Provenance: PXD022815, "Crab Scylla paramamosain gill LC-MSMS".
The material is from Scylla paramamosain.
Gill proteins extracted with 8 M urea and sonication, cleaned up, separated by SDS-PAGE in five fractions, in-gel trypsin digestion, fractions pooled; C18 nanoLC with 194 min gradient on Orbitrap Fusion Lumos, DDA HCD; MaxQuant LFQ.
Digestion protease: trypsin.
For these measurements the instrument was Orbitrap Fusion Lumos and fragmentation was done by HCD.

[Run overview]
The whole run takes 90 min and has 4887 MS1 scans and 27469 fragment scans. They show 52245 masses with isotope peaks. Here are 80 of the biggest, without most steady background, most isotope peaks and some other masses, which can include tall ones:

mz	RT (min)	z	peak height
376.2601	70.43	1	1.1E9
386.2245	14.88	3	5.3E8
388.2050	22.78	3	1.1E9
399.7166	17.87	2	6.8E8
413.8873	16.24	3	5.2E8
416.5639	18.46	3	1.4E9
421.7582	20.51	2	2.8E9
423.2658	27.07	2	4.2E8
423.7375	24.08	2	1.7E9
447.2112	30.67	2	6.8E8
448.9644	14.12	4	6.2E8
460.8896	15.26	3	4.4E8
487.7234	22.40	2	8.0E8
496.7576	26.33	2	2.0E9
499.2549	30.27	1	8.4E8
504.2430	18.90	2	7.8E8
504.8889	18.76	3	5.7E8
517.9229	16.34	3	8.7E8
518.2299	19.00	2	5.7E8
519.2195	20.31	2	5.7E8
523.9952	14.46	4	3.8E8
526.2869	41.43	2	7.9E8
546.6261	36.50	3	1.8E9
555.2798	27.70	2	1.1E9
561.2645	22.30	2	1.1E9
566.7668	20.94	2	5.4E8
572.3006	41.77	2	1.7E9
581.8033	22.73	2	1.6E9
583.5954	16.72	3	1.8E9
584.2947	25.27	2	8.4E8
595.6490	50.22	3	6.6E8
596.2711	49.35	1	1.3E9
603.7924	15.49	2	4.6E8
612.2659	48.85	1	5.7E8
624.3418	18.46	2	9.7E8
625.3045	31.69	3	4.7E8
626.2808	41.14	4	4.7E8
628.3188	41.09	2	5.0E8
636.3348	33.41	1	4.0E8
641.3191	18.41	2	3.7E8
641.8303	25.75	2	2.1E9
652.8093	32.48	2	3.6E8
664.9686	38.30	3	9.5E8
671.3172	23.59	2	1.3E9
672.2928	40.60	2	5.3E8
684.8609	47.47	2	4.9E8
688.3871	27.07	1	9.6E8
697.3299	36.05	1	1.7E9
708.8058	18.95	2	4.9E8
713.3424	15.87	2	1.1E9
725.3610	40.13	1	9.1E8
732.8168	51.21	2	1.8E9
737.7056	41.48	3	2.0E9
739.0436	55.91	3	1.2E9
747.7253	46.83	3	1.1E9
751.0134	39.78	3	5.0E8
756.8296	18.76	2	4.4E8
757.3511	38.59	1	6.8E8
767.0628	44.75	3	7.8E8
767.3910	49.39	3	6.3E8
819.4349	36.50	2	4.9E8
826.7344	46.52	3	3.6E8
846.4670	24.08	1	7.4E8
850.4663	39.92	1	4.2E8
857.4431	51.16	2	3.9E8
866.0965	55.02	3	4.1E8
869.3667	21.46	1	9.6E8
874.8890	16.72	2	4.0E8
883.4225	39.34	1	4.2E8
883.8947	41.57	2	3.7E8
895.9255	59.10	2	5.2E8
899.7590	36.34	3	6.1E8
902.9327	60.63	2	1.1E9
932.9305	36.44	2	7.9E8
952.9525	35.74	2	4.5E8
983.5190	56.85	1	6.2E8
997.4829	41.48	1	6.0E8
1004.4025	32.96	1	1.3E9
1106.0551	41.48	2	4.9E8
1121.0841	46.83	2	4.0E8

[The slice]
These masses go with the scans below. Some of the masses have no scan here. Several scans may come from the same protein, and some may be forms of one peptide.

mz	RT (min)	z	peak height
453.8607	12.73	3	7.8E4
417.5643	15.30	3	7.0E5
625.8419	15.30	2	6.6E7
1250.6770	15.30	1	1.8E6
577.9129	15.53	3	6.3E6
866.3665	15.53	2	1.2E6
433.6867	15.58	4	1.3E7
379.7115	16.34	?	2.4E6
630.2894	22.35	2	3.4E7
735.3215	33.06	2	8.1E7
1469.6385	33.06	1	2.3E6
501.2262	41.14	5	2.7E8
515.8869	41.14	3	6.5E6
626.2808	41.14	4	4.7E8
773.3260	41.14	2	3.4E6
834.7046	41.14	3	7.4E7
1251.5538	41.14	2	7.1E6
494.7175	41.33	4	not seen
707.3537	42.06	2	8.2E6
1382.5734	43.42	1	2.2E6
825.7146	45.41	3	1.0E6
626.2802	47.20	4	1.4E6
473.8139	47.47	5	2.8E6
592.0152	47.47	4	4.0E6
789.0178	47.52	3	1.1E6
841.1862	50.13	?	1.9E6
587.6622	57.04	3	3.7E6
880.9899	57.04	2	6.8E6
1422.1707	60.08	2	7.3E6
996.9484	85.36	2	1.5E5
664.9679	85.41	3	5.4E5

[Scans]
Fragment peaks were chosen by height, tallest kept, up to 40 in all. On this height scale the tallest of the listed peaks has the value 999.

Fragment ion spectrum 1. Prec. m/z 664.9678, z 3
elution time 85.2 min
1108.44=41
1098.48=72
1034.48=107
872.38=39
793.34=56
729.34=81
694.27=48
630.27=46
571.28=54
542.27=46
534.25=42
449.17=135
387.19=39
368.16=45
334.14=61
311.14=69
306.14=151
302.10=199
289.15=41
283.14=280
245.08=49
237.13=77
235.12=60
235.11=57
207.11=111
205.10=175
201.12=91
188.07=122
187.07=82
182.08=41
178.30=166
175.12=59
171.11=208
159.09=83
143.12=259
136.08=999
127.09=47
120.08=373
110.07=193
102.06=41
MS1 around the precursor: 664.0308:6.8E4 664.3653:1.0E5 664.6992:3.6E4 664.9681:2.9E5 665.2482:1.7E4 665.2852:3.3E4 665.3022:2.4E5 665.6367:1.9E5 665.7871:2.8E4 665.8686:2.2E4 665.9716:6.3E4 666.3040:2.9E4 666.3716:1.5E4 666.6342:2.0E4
Ions assigned: 205.10 is y1 | 306.14 is y2 | 542.27 is y4 | 1098.48 is y9 | 171.11 is b2 | 1034.48 is y9-CH4SO | 143.12 is a2 | 187.07 is internal-GE | 201.12 is internal-VT | 207.11 is internal-AY-CO | 235.11 is internal-AY | 237.13 is internal-HV | 245.08 is internal-ED | 283.14 is internal-YF-CO | 302.10 is internal-GED | 311.14 is internal-YF | 334.14 is internal-FGE | 368.16 is internal-YFG | 449.17 is internal-FGED | 102.06 is imm(E) | 110.07 is imm(H) | 120.08 is imm(F) | 136.08 is imm(Y) | 159.09 is imm(W)
Assignment: VAYFGEDIGM(+15.99)NTHHVTW 90%
Source protein: Hemocyanin subunit 1 (A0A0U1ZVT9)

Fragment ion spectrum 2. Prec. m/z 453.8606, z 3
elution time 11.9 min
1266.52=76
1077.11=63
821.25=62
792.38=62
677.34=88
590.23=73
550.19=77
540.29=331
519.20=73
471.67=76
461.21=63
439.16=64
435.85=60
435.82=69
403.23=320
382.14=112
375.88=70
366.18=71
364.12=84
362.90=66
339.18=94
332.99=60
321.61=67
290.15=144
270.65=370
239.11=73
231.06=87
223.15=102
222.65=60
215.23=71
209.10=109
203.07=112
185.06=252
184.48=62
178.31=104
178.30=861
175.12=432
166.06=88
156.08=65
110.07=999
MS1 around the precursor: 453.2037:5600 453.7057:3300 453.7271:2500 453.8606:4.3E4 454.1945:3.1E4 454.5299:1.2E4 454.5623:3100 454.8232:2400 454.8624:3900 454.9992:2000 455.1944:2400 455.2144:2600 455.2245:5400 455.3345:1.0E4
Ions assigned: 175.12 is y1 | 290.15 is y2 | 403.23 is y3 | 540.29 is y4 | 270.65 is y4^2 | 677.34 is y5 | 339.18 is y5^2 | 792.38 is y6 | 461.21 is y7^2 | 231.06 is b2 | 439.16 is b4 | 550.19 is b5-H2O | 203.07 is a2 | 209.10 is internal-AH | 364.12 is internal-HED-H2O | 366.18 is internal-HID | 382.14 is internal-HED | 519.20 is internal-HEDH | 110.07 is imm(H)
Assignment: DDAHEDHHIDR 99%
Source protein: Hemocyanin subunit 1 (A0A0U1ZVT9)

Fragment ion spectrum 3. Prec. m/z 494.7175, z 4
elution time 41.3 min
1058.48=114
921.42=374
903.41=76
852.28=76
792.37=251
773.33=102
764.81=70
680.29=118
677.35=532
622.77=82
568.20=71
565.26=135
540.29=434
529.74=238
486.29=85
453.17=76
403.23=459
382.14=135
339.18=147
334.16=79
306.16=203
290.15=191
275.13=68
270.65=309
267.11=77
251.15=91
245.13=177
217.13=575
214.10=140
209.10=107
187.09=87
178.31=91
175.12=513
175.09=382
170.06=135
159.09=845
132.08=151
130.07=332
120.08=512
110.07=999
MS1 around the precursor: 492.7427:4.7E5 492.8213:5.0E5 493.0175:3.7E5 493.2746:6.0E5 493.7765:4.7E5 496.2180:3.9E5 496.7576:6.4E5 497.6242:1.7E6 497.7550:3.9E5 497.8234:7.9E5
Compared with scan 2, the neutral mass is about 616.28 Da heavier. Shared peaks include scan 2's y1, y2, y3, y4, y4^2, y5, y5^2 and y6.
Ions assigned: 175.12 is y1 | 290.15 is y2 | 403.23 is y3 | 540.29 is y4 | 270.65 is y4^2 | 677.35 is y5 | 339.18 is y5^2 | 792.37 is y6 | 921.42 is y7 | 1058.48 is y8 | 529.74 is y8^2 | 565.26 is y9^2 | 622.77 is y10^2 | 680.29 is y11^2 | 773.33 is y12^2 | 245.13 is b2 | 903.41 is y7-H2O | 764.81 is y12-NH3^2 | 217.13 is a2 | 209.10 is internal-AH | 251.15 is internal-HI | 267.11 is internal-HE | 275.13 is internal-HH | 306.16 is internal-FW-CO | 334.16 is internal-FW | 382.14 is internal-HED | 453.17 is internal-DAHE | 110.07 is imm(H) | 120.08 is imm(F) | 159.09 is imm(W)
Assignment: PFWWDDAHEDHHIDR 99%
Source protein: Hemocyanin subunit 1 (A0A0U1ZVT9)

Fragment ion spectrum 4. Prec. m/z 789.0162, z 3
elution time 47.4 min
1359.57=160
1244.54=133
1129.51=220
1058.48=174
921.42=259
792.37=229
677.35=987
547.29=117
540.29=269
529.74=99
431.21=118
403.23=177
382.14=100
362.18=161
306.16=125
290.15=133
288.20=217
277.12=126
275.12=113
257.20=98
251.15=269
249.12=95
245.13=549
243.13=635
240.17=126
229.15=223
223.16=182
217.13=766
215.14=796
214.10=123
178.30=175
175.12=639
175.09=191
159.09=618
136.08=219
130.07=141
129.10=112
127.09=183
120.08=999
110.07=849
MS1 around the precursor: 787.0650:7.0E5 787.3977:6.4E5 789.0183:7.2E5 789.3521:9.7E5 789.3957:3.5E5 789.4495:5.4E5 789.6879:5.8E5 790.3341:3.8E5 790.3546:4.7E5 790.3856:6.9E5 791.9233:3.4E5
Relative to scan 3, the neutral mass is about 389.19 Da heavier. Recurring here: scan 3's y2, y3, y4, y5, y6, y7, y8 and y8^2.
Ions assigned: 175.12 is y1 | 290.15 is y2 | 403.23 is y3 | 540.29 is y4 | 677.35 is y5 | 792.37 is y6 | 921.42 is y7 | 1058.48 is y8 | 529.74 is y8^2 | 1129.51 is y9 | 1244.54 is y10 | 1359.57 is y11 | 243.13 is b2 | 215.14 is a2 | 217.13 is internal-FP-CO | 223.16 is internal-HI-CO | 245.13 is internal-FP | 249.12 is internal-EF-CO | 251.15 is internal-HI | 275.12 is internal-HH | 277.12 is internal-EF | 382.14 is internal-HED | 431.21 is internal-PFW | 110.07 is imm(H) | 120.08 is imm(F) | 159.09 is imm(W)
Assignment: LEFPFWWDDAHEDHHIDR 99%
Source protein: Hemocyanin subunit 1 (A0A0U1ZVT9)

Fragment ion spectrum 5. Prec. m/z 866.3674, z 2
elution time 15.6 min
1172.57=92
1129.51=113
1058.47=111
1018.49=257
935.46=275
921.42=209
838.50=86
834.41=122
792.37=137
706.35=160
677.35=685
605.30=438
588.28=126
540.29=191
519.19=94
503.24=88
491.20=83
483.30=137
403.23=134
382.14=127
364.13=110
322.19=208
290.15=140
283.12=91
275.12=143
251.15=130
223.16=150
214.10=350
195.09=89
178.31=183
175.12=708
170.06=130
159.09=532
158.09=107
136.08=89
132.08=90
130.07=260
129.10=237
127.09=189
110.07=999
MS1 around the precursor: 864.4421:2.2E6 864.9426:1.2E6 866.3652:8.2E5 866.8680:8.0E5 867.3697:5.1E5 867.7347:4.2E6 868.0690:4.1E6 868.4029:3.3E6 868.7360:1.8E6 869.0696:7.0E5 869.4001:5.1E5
Relative to scan 3, this peptide measures about 244.12 Da lighter. Recurring here: scan 3's y1, y2, y3, y4, y5, y6, y7 and y8.
Ions assigned: 175.12 is y1 | 290.15 is y2 | 403.23 is y3 | 540.29 is y4 | 677.35 is y5 | 792.37 is y6 | 921.42 is y7 | 1058.47 is y8 | 1129.51 is y9 | 158.09 is y1-NH3 | 519.19 is b8-H2O^2 | 223.16 is internal-HI-CO | 251.15 is internal-HI | 275.12 is internal-HH | 364.13 is internal-HED-H2O | 382.14 is internal-HED | 503.24 is internal-DHHI | 110.07 is imm(H) | 159.09 is imm(W)
Assignment: WWDDAHEDHHIDR 99%
Source protein: Hemocyanin subunit 1 (A0A0U1ZVT9)

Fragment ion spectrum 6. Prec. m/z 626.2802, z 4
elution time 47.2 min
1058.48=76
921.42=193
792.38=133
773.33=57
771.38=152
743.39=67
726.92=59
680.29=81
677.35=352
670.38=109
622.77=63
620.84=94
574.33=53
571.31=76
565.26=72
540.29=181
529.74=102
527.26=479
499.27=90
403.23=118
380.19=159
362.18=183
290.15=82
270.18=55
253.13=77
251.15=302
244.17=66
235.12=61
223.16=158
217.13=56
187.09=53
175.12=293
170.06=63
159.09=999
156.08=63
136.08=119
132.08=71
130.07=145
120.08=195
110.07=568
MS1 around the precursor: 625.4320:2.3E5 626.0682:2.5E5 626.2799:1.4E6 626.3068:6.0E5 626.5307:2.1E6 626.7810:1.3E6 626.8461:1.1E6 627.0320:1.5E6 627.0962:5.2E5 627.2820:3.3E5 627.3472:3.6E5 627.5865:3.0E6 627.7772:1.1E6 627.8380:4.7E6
Against scan 4, the neutral mass is about 137.06 Da heavier. Shared peaks include that scan's y2, y3, y4, y5, y6, y7, y8 and y8^2. Shifted by that mass: scan 4's b2 to 380.19 (b3 here).
Ions assigned: 175.12 is y1 | 290.15 is y2 | 403.23 is y3 | 540.29 is y4 | 677.35 is y5 | 792.38 is y6 | 921.42 is y7 | 1058.48 is y8 | 529.74 is y8^2 | 565.26 is y9^2 | 622.77 is y10^2 | 680.29 is y11^2 | 773.33 is y12^2 | 251.15 is b2 | 380.19 is b3 | 527.26 is b4 | 771.38 is b6 | 362.18 is b3-H2O | 223.16 is a2 | 499.27 is a4 | 743.39 is a6 | 110.07 is imm(H) | 120.08 is imm(F) | 159.09 is imm(W)
Assignment: HLEFPFWWDDAHEDHHIDR 99%
Source protein: Hemocyanin subunit 1 (A0A0U1ZVT9)

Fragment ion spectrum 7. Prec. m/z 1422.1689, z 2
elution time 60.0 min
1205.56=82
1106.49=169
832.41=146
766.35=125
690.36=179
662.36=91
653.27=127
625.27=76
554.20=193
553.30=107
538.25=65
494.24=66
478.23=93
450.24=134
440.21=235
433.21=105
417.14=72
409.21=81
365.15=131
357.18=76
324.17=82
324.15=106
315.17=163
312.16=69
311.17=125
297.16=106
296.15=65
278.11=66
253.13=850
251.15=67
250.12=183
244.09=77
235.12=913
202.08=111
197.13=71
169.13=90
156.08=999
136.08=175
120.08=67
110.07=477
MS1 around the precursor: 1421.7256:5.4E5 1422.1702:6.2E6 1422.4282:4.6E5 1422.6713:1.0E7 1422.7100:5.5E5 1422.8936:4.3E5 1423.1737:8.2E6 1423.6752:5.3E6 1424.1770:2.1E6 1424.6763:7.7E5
Ions assigned: 156.08 is y1 | 253.13 is y2 | 324.17 is y3 | 315.17 is b3 | 478.23 is b4 | 235.12 is y2-H2O | 297.16 is b3-H2O | 450.24 is a4 | 169.13 is internal-PV-CO | 197.13 is internal-PV | 202.08 is internal-SN | 244.09 is internal-NE | 250.12 is internal-NY-CO | 251.15 is internal-LH | 278.11 is internal-NY | 296.15 is internal-HW-CO | 311.17 is internal-PVN | 312.16 is internal-DPV | 324.15 is internal-HW | 357.18 is internal-NEL | 365.15 is internal-SNY | 417.14 is internal-WDD | 440.21 is internal-PVNE | 494.24 is internal-NELH | 553.30 is internal-PVNEL | 554.20 is internal-HWDD | 690.36 is internal-PVNELH | 110.07 is imm(H) | 120.08 is imm(F) | 136.08 is imm(Y)
Assignment: LSNYLDPVNELHWDDVIYEGFAPH 55%
Source protein: Hemocyanin subunit 1 (A0A0U1ZVT9), if the peptide is right

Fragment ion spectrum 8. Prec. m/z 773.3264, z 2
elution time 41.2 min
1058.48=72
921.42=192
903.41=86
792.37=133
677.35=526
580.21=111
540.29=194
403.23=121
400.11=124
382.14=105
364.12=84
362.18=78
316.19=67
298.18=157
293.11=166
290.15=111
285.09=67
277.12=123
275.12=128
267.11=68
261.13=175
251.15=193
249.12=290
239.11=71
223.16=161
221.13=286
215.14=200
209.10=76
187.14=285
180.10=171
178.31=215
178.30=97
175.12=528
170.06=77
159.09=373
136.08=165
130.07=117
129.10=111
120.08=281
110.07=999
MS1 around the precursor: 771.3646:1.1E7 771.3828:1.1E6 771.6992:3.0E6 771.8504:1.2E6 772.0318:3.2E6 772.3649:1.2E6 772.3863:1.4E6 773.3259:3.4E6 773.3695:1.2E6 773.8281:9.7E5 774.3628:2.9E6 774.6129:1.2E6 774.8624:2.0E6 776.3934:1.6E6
Relative to scan 2, this peptide measures about 186.08 Da heavier. Recurring here: scan 2's y1, y2, y3, y4, y5 and y6.
Ions assigned: 175.12 is y1 | 290.15 is y2 | 403.23 is y3 | 540.29 is y4 | 677.35 is y5 | 792.37 is y6 | 921.42 is y7 | 1058.48 is y8 | 903.41 is y7-H2O | 209.10 is internal-AH | 223.16 is internal-HI-CO | 239.11 is internal-HE-CO | 251.15 is internal-HI | 267.11 is internal-HE | 275.12 is internal-HH | 364.12 is internal-HED-H2O | 382.14 is internal-HED | 110.07 is imm(H) | 159.09 is imm(W)
Assignment: WDDAHEDHHIDR 99%
Source protein: Hemocyanin subunit 1 (A0A0U1ZVT9)

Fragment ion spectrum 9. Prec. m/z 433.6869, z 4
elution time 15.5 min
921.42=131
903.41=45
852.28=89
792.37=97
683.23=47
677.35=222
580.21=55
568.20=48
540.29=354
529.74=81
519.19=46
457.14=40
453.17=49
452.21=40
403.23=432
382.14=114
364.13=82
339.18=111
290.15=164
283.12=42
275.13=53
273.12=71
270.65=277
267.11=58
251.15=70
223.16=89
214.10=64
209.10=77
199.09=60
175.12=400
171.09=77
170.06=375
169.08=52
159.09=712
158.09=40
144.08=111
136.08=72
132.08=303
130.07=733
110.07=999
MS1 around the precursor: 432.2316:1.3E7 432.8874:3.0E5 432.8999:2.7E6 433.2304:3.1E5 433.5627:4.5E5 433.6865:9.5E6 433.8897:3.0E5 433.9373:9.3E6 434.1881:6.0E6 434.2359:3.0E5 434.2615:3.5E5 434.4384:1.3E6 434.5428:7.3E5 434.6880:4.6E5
The same neutral mass as scan 5, at another charge and at about the same time. The peaks in common include that scan's y1, y2, y3, y4, y5, y6 and y7.
Ions assigned: 175.12 is y1 | 290.15 is y2 | 403.23 is y3 | 540.29 is y4 | 270.65 is y4^2 | 677.35 is y5 | 339.18 is y5^2 | 792.37 is y6 | 921.42 is y7 | 529.74 is y8^2 | 158.09 is y1-NH3 | 273.12 is y2-NH3 | 903.41 is y7-H2O | 452.21 is y7-H2O^2 | 519.19 is b8-H2O^2 | 209.10 is internal-AH | 223.16 is internal-HI-CO | 251.15 is internal-HI | 267.11 is internal-HE | 275.13 is internal-HH | 364.13 is internal-HED-H2O | 382.14 is internal-HED | 453.17 is internal-DAHE | 110.07 is imm(H) | 159.09 is imm(W)
Assignment: WWDDAHEDHHIDR 99%
Source protein: Hemocyanin subunit 1 (A0A0U1ZVT9)

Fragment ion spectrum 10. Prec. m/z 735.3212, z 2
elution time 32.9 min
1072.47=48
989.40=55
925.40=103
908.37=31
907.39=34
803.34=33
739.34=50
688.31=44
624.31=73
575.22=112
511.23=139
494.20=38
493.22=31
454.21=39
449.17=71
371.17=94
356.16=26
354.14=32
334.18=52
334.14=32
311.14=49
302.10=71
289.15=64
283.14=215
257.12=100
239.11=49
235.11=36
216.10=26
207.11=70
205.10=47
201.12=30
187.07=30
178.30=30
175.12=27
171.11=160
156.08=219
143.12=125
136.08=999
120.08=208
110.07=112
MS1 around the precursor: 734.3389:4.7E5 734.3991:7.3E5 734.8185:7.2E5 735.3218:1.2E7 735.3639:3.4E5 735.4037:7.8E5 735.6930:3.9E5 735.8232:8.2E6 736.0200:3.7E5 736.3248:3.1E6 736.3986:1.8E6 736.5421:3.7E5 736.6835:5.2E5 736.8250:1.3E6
Ions assigned: 156.08 is y1 | 257.12 is y2 | 371.17 is y3 | 575.22 is y5 | 688.31 is y6 | 803.34 is y7 | 989.40 is y9 | 171.11 is b2 | 334.18 is b3 | 239.11 is y2-H2O | 354.14 is y3-NH3 | 454.21 is y4-CH4SO | 511.23 is y5-CH4SO | 624.31 is y6-CH4SO | 739.34 is y7-CH4SO | 925.40 is y9-CH4SO | 1072.47 is y10-CH4SO | 143.12 is a2 | 187.07 is internal-GE | 205.10 is internal-FG | 207.11 is internal-AY-CO | 216.10 is internal-NT | 235.11 is internal-AY | 283.14 is internal-YF-CO | 302.10 is internal-GED | 311.14 is internal-YF | 334.14 is internal-FGE | 449.17 is internal-FGED | 110.07 is imm(H) | 120.08 is imm(F) | 136.08 is imm(Y)
Assignment: VAYFGEDIGM(+15.99)NTH 99%
Source protein: Hemocyanin subunit 1 (A0A0U1ZVT9)

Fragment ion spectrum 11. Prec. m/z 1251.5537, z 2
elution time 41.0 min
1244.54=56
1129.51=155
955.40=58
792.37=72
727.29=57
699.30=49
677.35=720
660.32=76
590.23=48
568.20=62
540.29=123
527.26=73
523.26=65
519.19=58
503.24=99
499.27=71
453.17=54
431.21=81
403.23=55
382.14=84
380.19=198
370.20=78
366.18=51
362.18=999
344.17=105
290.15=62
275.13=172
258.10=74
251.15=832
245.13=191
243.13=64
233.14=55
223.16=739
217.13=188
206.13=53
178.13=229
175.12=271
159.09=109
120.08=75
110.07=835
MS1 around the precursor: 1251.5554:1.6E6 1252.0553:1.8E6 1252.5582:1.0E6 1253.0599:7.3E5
Same neutral mass as scan 6, in a different charge state, but 6 min earlier. The peaks in common include that scan's b3, b4, y1, y2, y3, y4, y5 and y6.
Ions assigned: 175.12 is y1 | 290.15 is y2 | 403.23 is y3 | 540.29 is y4 | 677.35 is y5 | 792.37 is y6 | 1129.51 is y9 | 1244.54 is y10 | 251.15 is b2 | 380.19 is b3 | 527.26 is b4 | 523.26 is y4-NH3 | 660.32 is y5-NH3 | 233.14 is b2-H2O | 362.18 is b3-H2O | 223.16 is a2 | 499.27 is a4 | 217.13 is internal-FP-CO | 243.13 is internal-LE | 245.13 is internal-FP | 275.13 is internal-HH | 366.18 is internal-HID | 382.14 is internal-HED | 431.21 is internal-PFW | 453.17 is internal-DAHE | 503.24 is internal-DHHI | 519.19 is internal-HEDH | 110.07 is imm(H) | 120.08 is imm(F) | 159.09 is imm(W)
Assignment: HLEFPFWWDDAHEDHHIDR 99%
Source protein: Hemocyanin subunit 1 (A0A0U1ZVT9)

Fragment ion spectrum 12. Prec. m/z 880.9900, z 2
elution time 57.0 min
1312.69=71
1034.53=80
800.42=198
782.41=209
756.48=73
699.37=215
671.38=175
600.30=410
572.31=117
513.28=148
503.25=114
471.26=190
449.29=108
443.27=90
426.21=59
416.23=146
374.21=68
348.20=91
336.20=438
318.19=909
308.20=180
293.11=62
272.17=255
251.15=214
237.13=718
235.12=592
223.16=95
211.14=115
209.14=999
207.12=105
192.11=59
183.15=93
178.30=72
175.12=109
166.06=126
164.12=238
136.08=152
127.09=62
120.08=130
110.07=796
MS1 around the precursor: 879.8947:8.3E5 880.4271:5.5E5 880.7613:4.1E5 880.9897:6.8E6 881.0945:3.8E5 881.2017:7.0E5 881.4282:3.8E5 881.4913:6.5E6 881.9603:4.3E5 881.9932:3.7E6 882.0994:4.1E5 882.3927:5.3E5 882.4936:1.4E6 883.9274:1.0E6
Ions assigned: 416.23 is y3 | 513.28 is y4 | 1312.69 is y11 | 237.13 is b2 | 336.20 is b3 | 449.29 is b4 | 756.48 is b7 | 318.19 is b3-H2O | 209.14 is a2 | 183.15 is internal-LP-CO | 207.12 is internal-PH-CO | 211.14 is internal-LP | 223.16 is internal-HL-CO | 235.12 is internal-PH | 251.15 is internal-HL | 293.11 is internal-YE | 308.20 is internal-LPP | 348.20 is internal-PHL | 374.21 is internal-PLY | 471.26 is internal-PPLY | 503.25 is internal-PLYE | 600.30 is internal-PPLYE | 699.37 is internal-PPLYEV | 110.07 is imm(H) | 120.08 is imm(F) | 136.08 is imm(Y)
Assignment: HVVLPPLYEVTPHLF 85%
Source protein: Hemocyanin subunit 1 (A0A0U1ZVT9)

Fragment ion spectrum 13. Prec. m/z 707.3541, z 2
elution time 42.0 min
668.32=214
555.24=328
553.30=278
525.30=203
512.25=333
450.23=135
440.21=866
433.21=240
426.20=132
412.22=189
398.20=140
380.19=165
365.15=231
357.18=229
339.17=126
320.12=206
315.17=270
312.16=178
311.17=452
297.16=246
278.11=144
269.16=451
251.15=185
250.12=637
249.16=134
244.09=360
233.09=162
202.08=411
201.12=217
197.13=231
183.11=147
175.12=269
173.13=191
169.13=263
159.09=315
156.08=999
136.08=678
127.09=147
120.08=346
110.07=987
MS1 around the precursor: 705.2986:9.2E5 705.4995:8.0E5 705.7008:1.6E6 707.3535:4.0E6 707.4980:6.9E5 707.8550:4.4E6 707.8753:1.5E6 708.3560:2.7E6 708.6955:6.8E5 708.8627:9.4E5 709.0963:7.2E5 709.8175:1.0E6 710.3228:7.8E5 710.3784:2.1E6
Ions assigned: 156.08 is y1 | 269.16 is y2 | 398.20 is y3 | 512.25 is y4 | 201.12 is b2 | 315.17 is b3 | 251.15 is y2-H2O | 380.19 is y3-H2O | 183.11 is b2-H2O | 297.16 is b3-H2O | 173.13 is a2 | 311.17 is internal-PVN | 312.16 is internal-DPV | 339.17 is internal-NEL-H2O | 357.18 is internal-NEL | 365.15 is internal-SNY | 426.20 is internal-DPVN | 440.21 is internal-PVNE | 553.30 is internal-PVNEL | 110.07 is imm(H) | 136.08 is imm(Y)
Assignment: LSNYLDPVNELH 99%
Source protein: Hemocyanin subunit 1 (A0A0U1ZVT9)

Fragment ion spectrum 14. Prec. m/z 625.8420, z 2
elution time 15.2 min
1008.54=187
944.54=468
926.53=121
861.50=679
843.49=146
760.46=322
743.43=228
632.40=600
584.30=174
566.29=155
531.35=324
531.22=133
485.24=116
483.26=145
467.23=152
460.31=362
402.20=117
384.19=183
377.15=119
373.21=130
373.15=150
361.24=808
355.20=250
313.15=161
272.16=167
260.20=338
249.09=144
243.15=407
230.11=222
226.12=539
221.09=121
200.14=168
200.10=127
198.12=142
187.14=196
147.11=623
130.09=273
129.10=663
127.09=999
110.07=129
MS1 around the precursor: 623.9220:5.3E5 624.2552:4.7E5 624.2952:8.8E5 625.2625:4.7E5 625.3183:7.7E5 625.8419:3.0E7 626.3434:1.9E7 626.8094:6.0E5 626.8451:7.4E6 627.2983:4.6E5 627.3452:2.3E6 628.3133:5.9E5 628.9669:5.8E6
Ions assigned: 147.11 is y1 | 260.20 is y2 | 361.24 is y3 | 460.31 is y4 | 531.35 is y5 | 632.40 is y6 | 760.46 is y7 | 861.50 is y8 | 1008.54 is y9 | 243.15 is b2 | 129.10 is y1-H2O | 130.09 is y1-NH3 | 743.43 is y7-NH3 | 843.49 is y8-H2O | 944.54 is y9-CH4SO | 226.12 is b2-NH3 | 373.15 is b3-NH3 | 230.11 is internal-TQ | 249.09 is internal-M(+15.99)T | 272.16 is internal-TAV | 373.21 is internal-TAVT | 377.15 is internal-M(+15.99)TQ | 402.20 is internal-TQTA
Assignment: AK(+43.01)M(+15.99)TQTAVTIK 85%
Source protein: Hemocyanin subunit 1 (A0A0U1ZVT9)

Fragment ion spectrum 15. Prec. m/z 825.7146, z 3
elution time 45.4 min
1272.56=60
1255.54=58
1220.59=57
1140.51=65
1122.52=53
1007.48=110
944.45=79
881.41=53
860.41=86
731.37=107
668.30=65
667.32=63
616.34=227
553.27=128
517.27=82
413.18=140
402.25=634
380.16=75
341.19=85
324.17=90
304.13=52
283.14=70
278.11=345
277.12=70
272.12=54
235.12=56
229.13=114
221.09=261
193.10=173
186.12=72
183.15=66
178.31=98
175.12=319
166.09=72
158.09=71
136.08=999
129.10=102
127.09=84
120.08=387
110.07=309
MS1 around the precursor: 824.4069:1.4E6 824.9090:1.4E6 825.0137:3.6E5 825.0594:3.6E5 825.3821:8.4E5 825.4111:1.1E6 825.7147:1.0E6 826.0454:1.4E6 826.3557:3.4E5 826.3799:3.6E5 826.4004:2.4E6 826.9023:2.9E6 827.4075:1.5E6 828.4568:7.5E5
Ions assigned: 175.12 is y1 | 402.25 is y4 | 517.27 is y5 | 616.34 is y6 | 731.37 is y7 | 860.41 is y8 | 1007.48 is y9 | 1220.59 is y11 | 944.45 is y17^2 | 221.09 is b2 | 278.11 is b3 | 1140.51 is b10 | 1255.54 is b11 | 158.09 is y1-NH3 | 229.13 is y2-NH3 | 193.10 is a2 | 272.12 is internal-VDG | 277.12 is internal-FE | 341.19 is internal-PSR | 553.27 is internal-PSRPD | 668.30 is internal-PSRPDN(+0.98) | 120.08 is imm(F) | 136.08 is imm(Y)
Assignment: YGGYFPSRPDN(+0.98)VNFEDVDGVAR 95%
Source protein: Hemocyanin subunit 1 (A0A0U1ZVT9)

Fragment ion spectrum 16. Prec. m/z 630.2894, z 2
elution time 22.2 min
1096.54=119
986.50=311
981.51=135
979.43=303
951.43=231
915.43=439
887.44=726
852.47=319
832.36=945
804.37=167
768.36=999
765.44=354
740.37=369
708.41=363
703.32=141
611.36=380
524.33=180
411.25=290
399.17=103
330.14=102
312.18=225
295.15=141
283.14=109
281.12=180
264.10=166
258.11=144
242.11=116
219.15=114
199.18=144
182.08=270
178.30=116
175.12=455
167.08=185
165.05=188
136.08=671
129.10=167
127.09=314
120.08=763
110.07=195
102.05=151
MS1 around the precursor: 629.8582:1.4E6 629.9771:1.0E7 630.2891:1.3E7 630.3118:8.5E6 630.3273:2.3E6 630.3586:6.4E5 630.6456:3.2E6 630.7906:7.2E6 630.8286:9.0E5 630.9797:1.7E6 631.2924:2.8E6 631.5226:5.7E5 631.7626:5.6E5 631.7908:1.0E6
Ions assigned: 182.08 is y1 | 703.32 is b6 | 832.36 is b7 | 979.43 is b8 | 768.36 is b7-CH4SO | 915.43 is b8-CH4SO | 804.37 is a7 | 951.43 is a8 | 102.05 is imm(E) | 120.08 is imm(F) | 136.08 is imm(Y)
Assignment: VRM(+15.99)NEGEFVY 75%
Source protein: Hemocyanin subunit 1 (A0A0U1ZVT9), if the peptide is right

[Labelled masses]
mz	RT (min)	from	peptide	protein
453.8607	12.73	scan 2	DDAHEDHHIDR	Hemocyanin subunit 1 (A0A0U1ZVT9)
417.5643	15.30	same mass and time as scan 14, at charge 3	AK(+43.01)M(+15.99)TQTAVTIK	Hemocyanin subunit 1 (A0A0U1ZVT9)
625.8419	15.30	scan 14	AK(+43.01)M(+15.99)TQTAVTIK	Hemocyanin subunit 1 (A0A0U1ZVT9)
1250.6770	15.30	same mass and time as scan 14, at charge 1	AK(+43.01)M(+15.99)TQTAVTIK	Hemocyanin subunit 1 (A0A0U1ZVT9)
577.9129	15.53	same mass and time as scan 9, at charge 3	WWDDAHEDHHIDR	Hemocyanin subunit 1 (A0A0U1ZVT9)
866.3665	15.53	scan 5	WWDDAHEDHHIDR	Hemocyanin subunit 1 (A0A0U1ZVT9)
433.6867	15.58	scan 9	WWDDAHEDHHIDR	Hemocyanin subunit 1 (A0A0U1ZVT9)
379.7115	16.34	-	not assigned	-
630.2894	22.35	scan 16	VRM(+15.99)NEGEFVY (uncertain)	Hemocyanin subunit 1 (A0A0U1ZVT9), if the peptide is right
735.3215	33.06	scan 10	VAYFGEDIGM(+15.99)NTH	Hemocyanin subunit 1 (A0A0U1ZVT9)
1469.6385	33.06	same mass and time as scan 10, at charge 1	VAYFGEDIGM(+15.99)NTH	Hemocyanin subunit 1 (A0A0U1ZVT9)
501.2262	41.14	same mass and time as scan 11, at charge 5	HLEFPFWWDDAHEDHHIDR	Hemocyanin subunit 1 (A0A0U1ZVT9)
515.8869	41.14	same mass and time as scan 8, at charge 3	WDDAHEDHHIDR	Hemocyanin subunit 1 (A0A0U1ZVT9)
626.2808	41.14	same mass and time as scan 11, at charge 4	HLEFPFWWDDAHEDHHIDR	Hemocyanin subunit 1 (A0A0U1ZVT9)
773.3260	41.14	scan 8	WDDAHEDHHIDR	Hemocyanin subunit 1 (A0A0U1ZVT9)
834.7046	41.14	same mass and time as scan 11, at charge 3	HLEFPFWWDDAHEDHHIDR	Hemocyanin subunit 1 (A0A0U1ZVT9)
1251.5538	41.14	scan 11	HLEFPFWWDDAHEDHHIDR	Hemocyanin subunit 1 (A0A0U1ZVT9)
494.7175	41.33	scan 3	PFWWDDAHEDHHIDR	Hemocyanin subunit 1 (A0A0U1ZVT9)
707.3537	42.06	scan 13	LSNYLDPVNELH	Hemocyanin subunit 1 (A0A0U1ZVT9)
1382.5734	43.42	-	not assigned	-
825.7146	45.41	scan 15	YGGYFPSRPDN(+0.98)VNFEDVDGVAR	Hemocyanin subunit 1 (A0A0U1ZVT9)
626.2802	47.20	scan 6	HLEFPFWWDDAHEDHHIDR	Hemocyanin subunit 1 (A0A0U1ZVT9)
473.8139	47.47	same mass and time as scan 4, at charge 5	LEFPFWWDDAHEDHHIDR	Hemocyanin subunit 1 (A0A0U1ZVT9)
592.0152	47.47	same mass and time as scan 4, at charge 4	LEFPFWWDDAHEDHHIDR	Hemocyanin subunit 1 (A0A0U1ZVT9)
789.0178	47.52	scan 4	LEFPFWWDDAHEDHHIDR	Hemocyanin subunit 1 (A0A0U1ZVT9)
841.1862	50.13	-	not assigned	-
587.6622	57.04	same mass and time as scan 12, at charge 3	HVVLPPLYEVTPHLF	Hemocyanin subunit 1 (A0A0U1ZVT9)
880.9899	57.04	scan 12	HVVLPPLYEVTPHLF	Hemocyanin subunit 1 (A0A0U1ZVT9)
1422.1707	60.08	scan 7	LSNYLDPVNELHWDDVIYEGFAPH (uncertain)	Hemocyanin subunit 1 (A0A0U1ZVT9), if the peptide is right
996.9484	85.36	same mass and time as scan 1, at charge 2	VAYFGEDIGM(+15.99)NTHHVTW	Hemocyanin subunit 1 (A0A0U1ZVT9)
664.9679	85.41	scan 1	VAYFGEDIGM(+15.99)NTHHVTW	Hemocyanin subunit 1 (A0A0U1ZVT9)

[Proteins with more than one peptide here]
- Scans 1, 2, 3, 4, 5, 6, 8, 9, 10, 11, 12, 13, 14 and 15: 12 peptides of Hemocyanin subunit 1 (A0A0U1ZVT9). These scans cover residues 153-167, 179-189, 203-238, 259-270 and 287-308 of its 676 residues. Scans 7 and 16 may belong here too.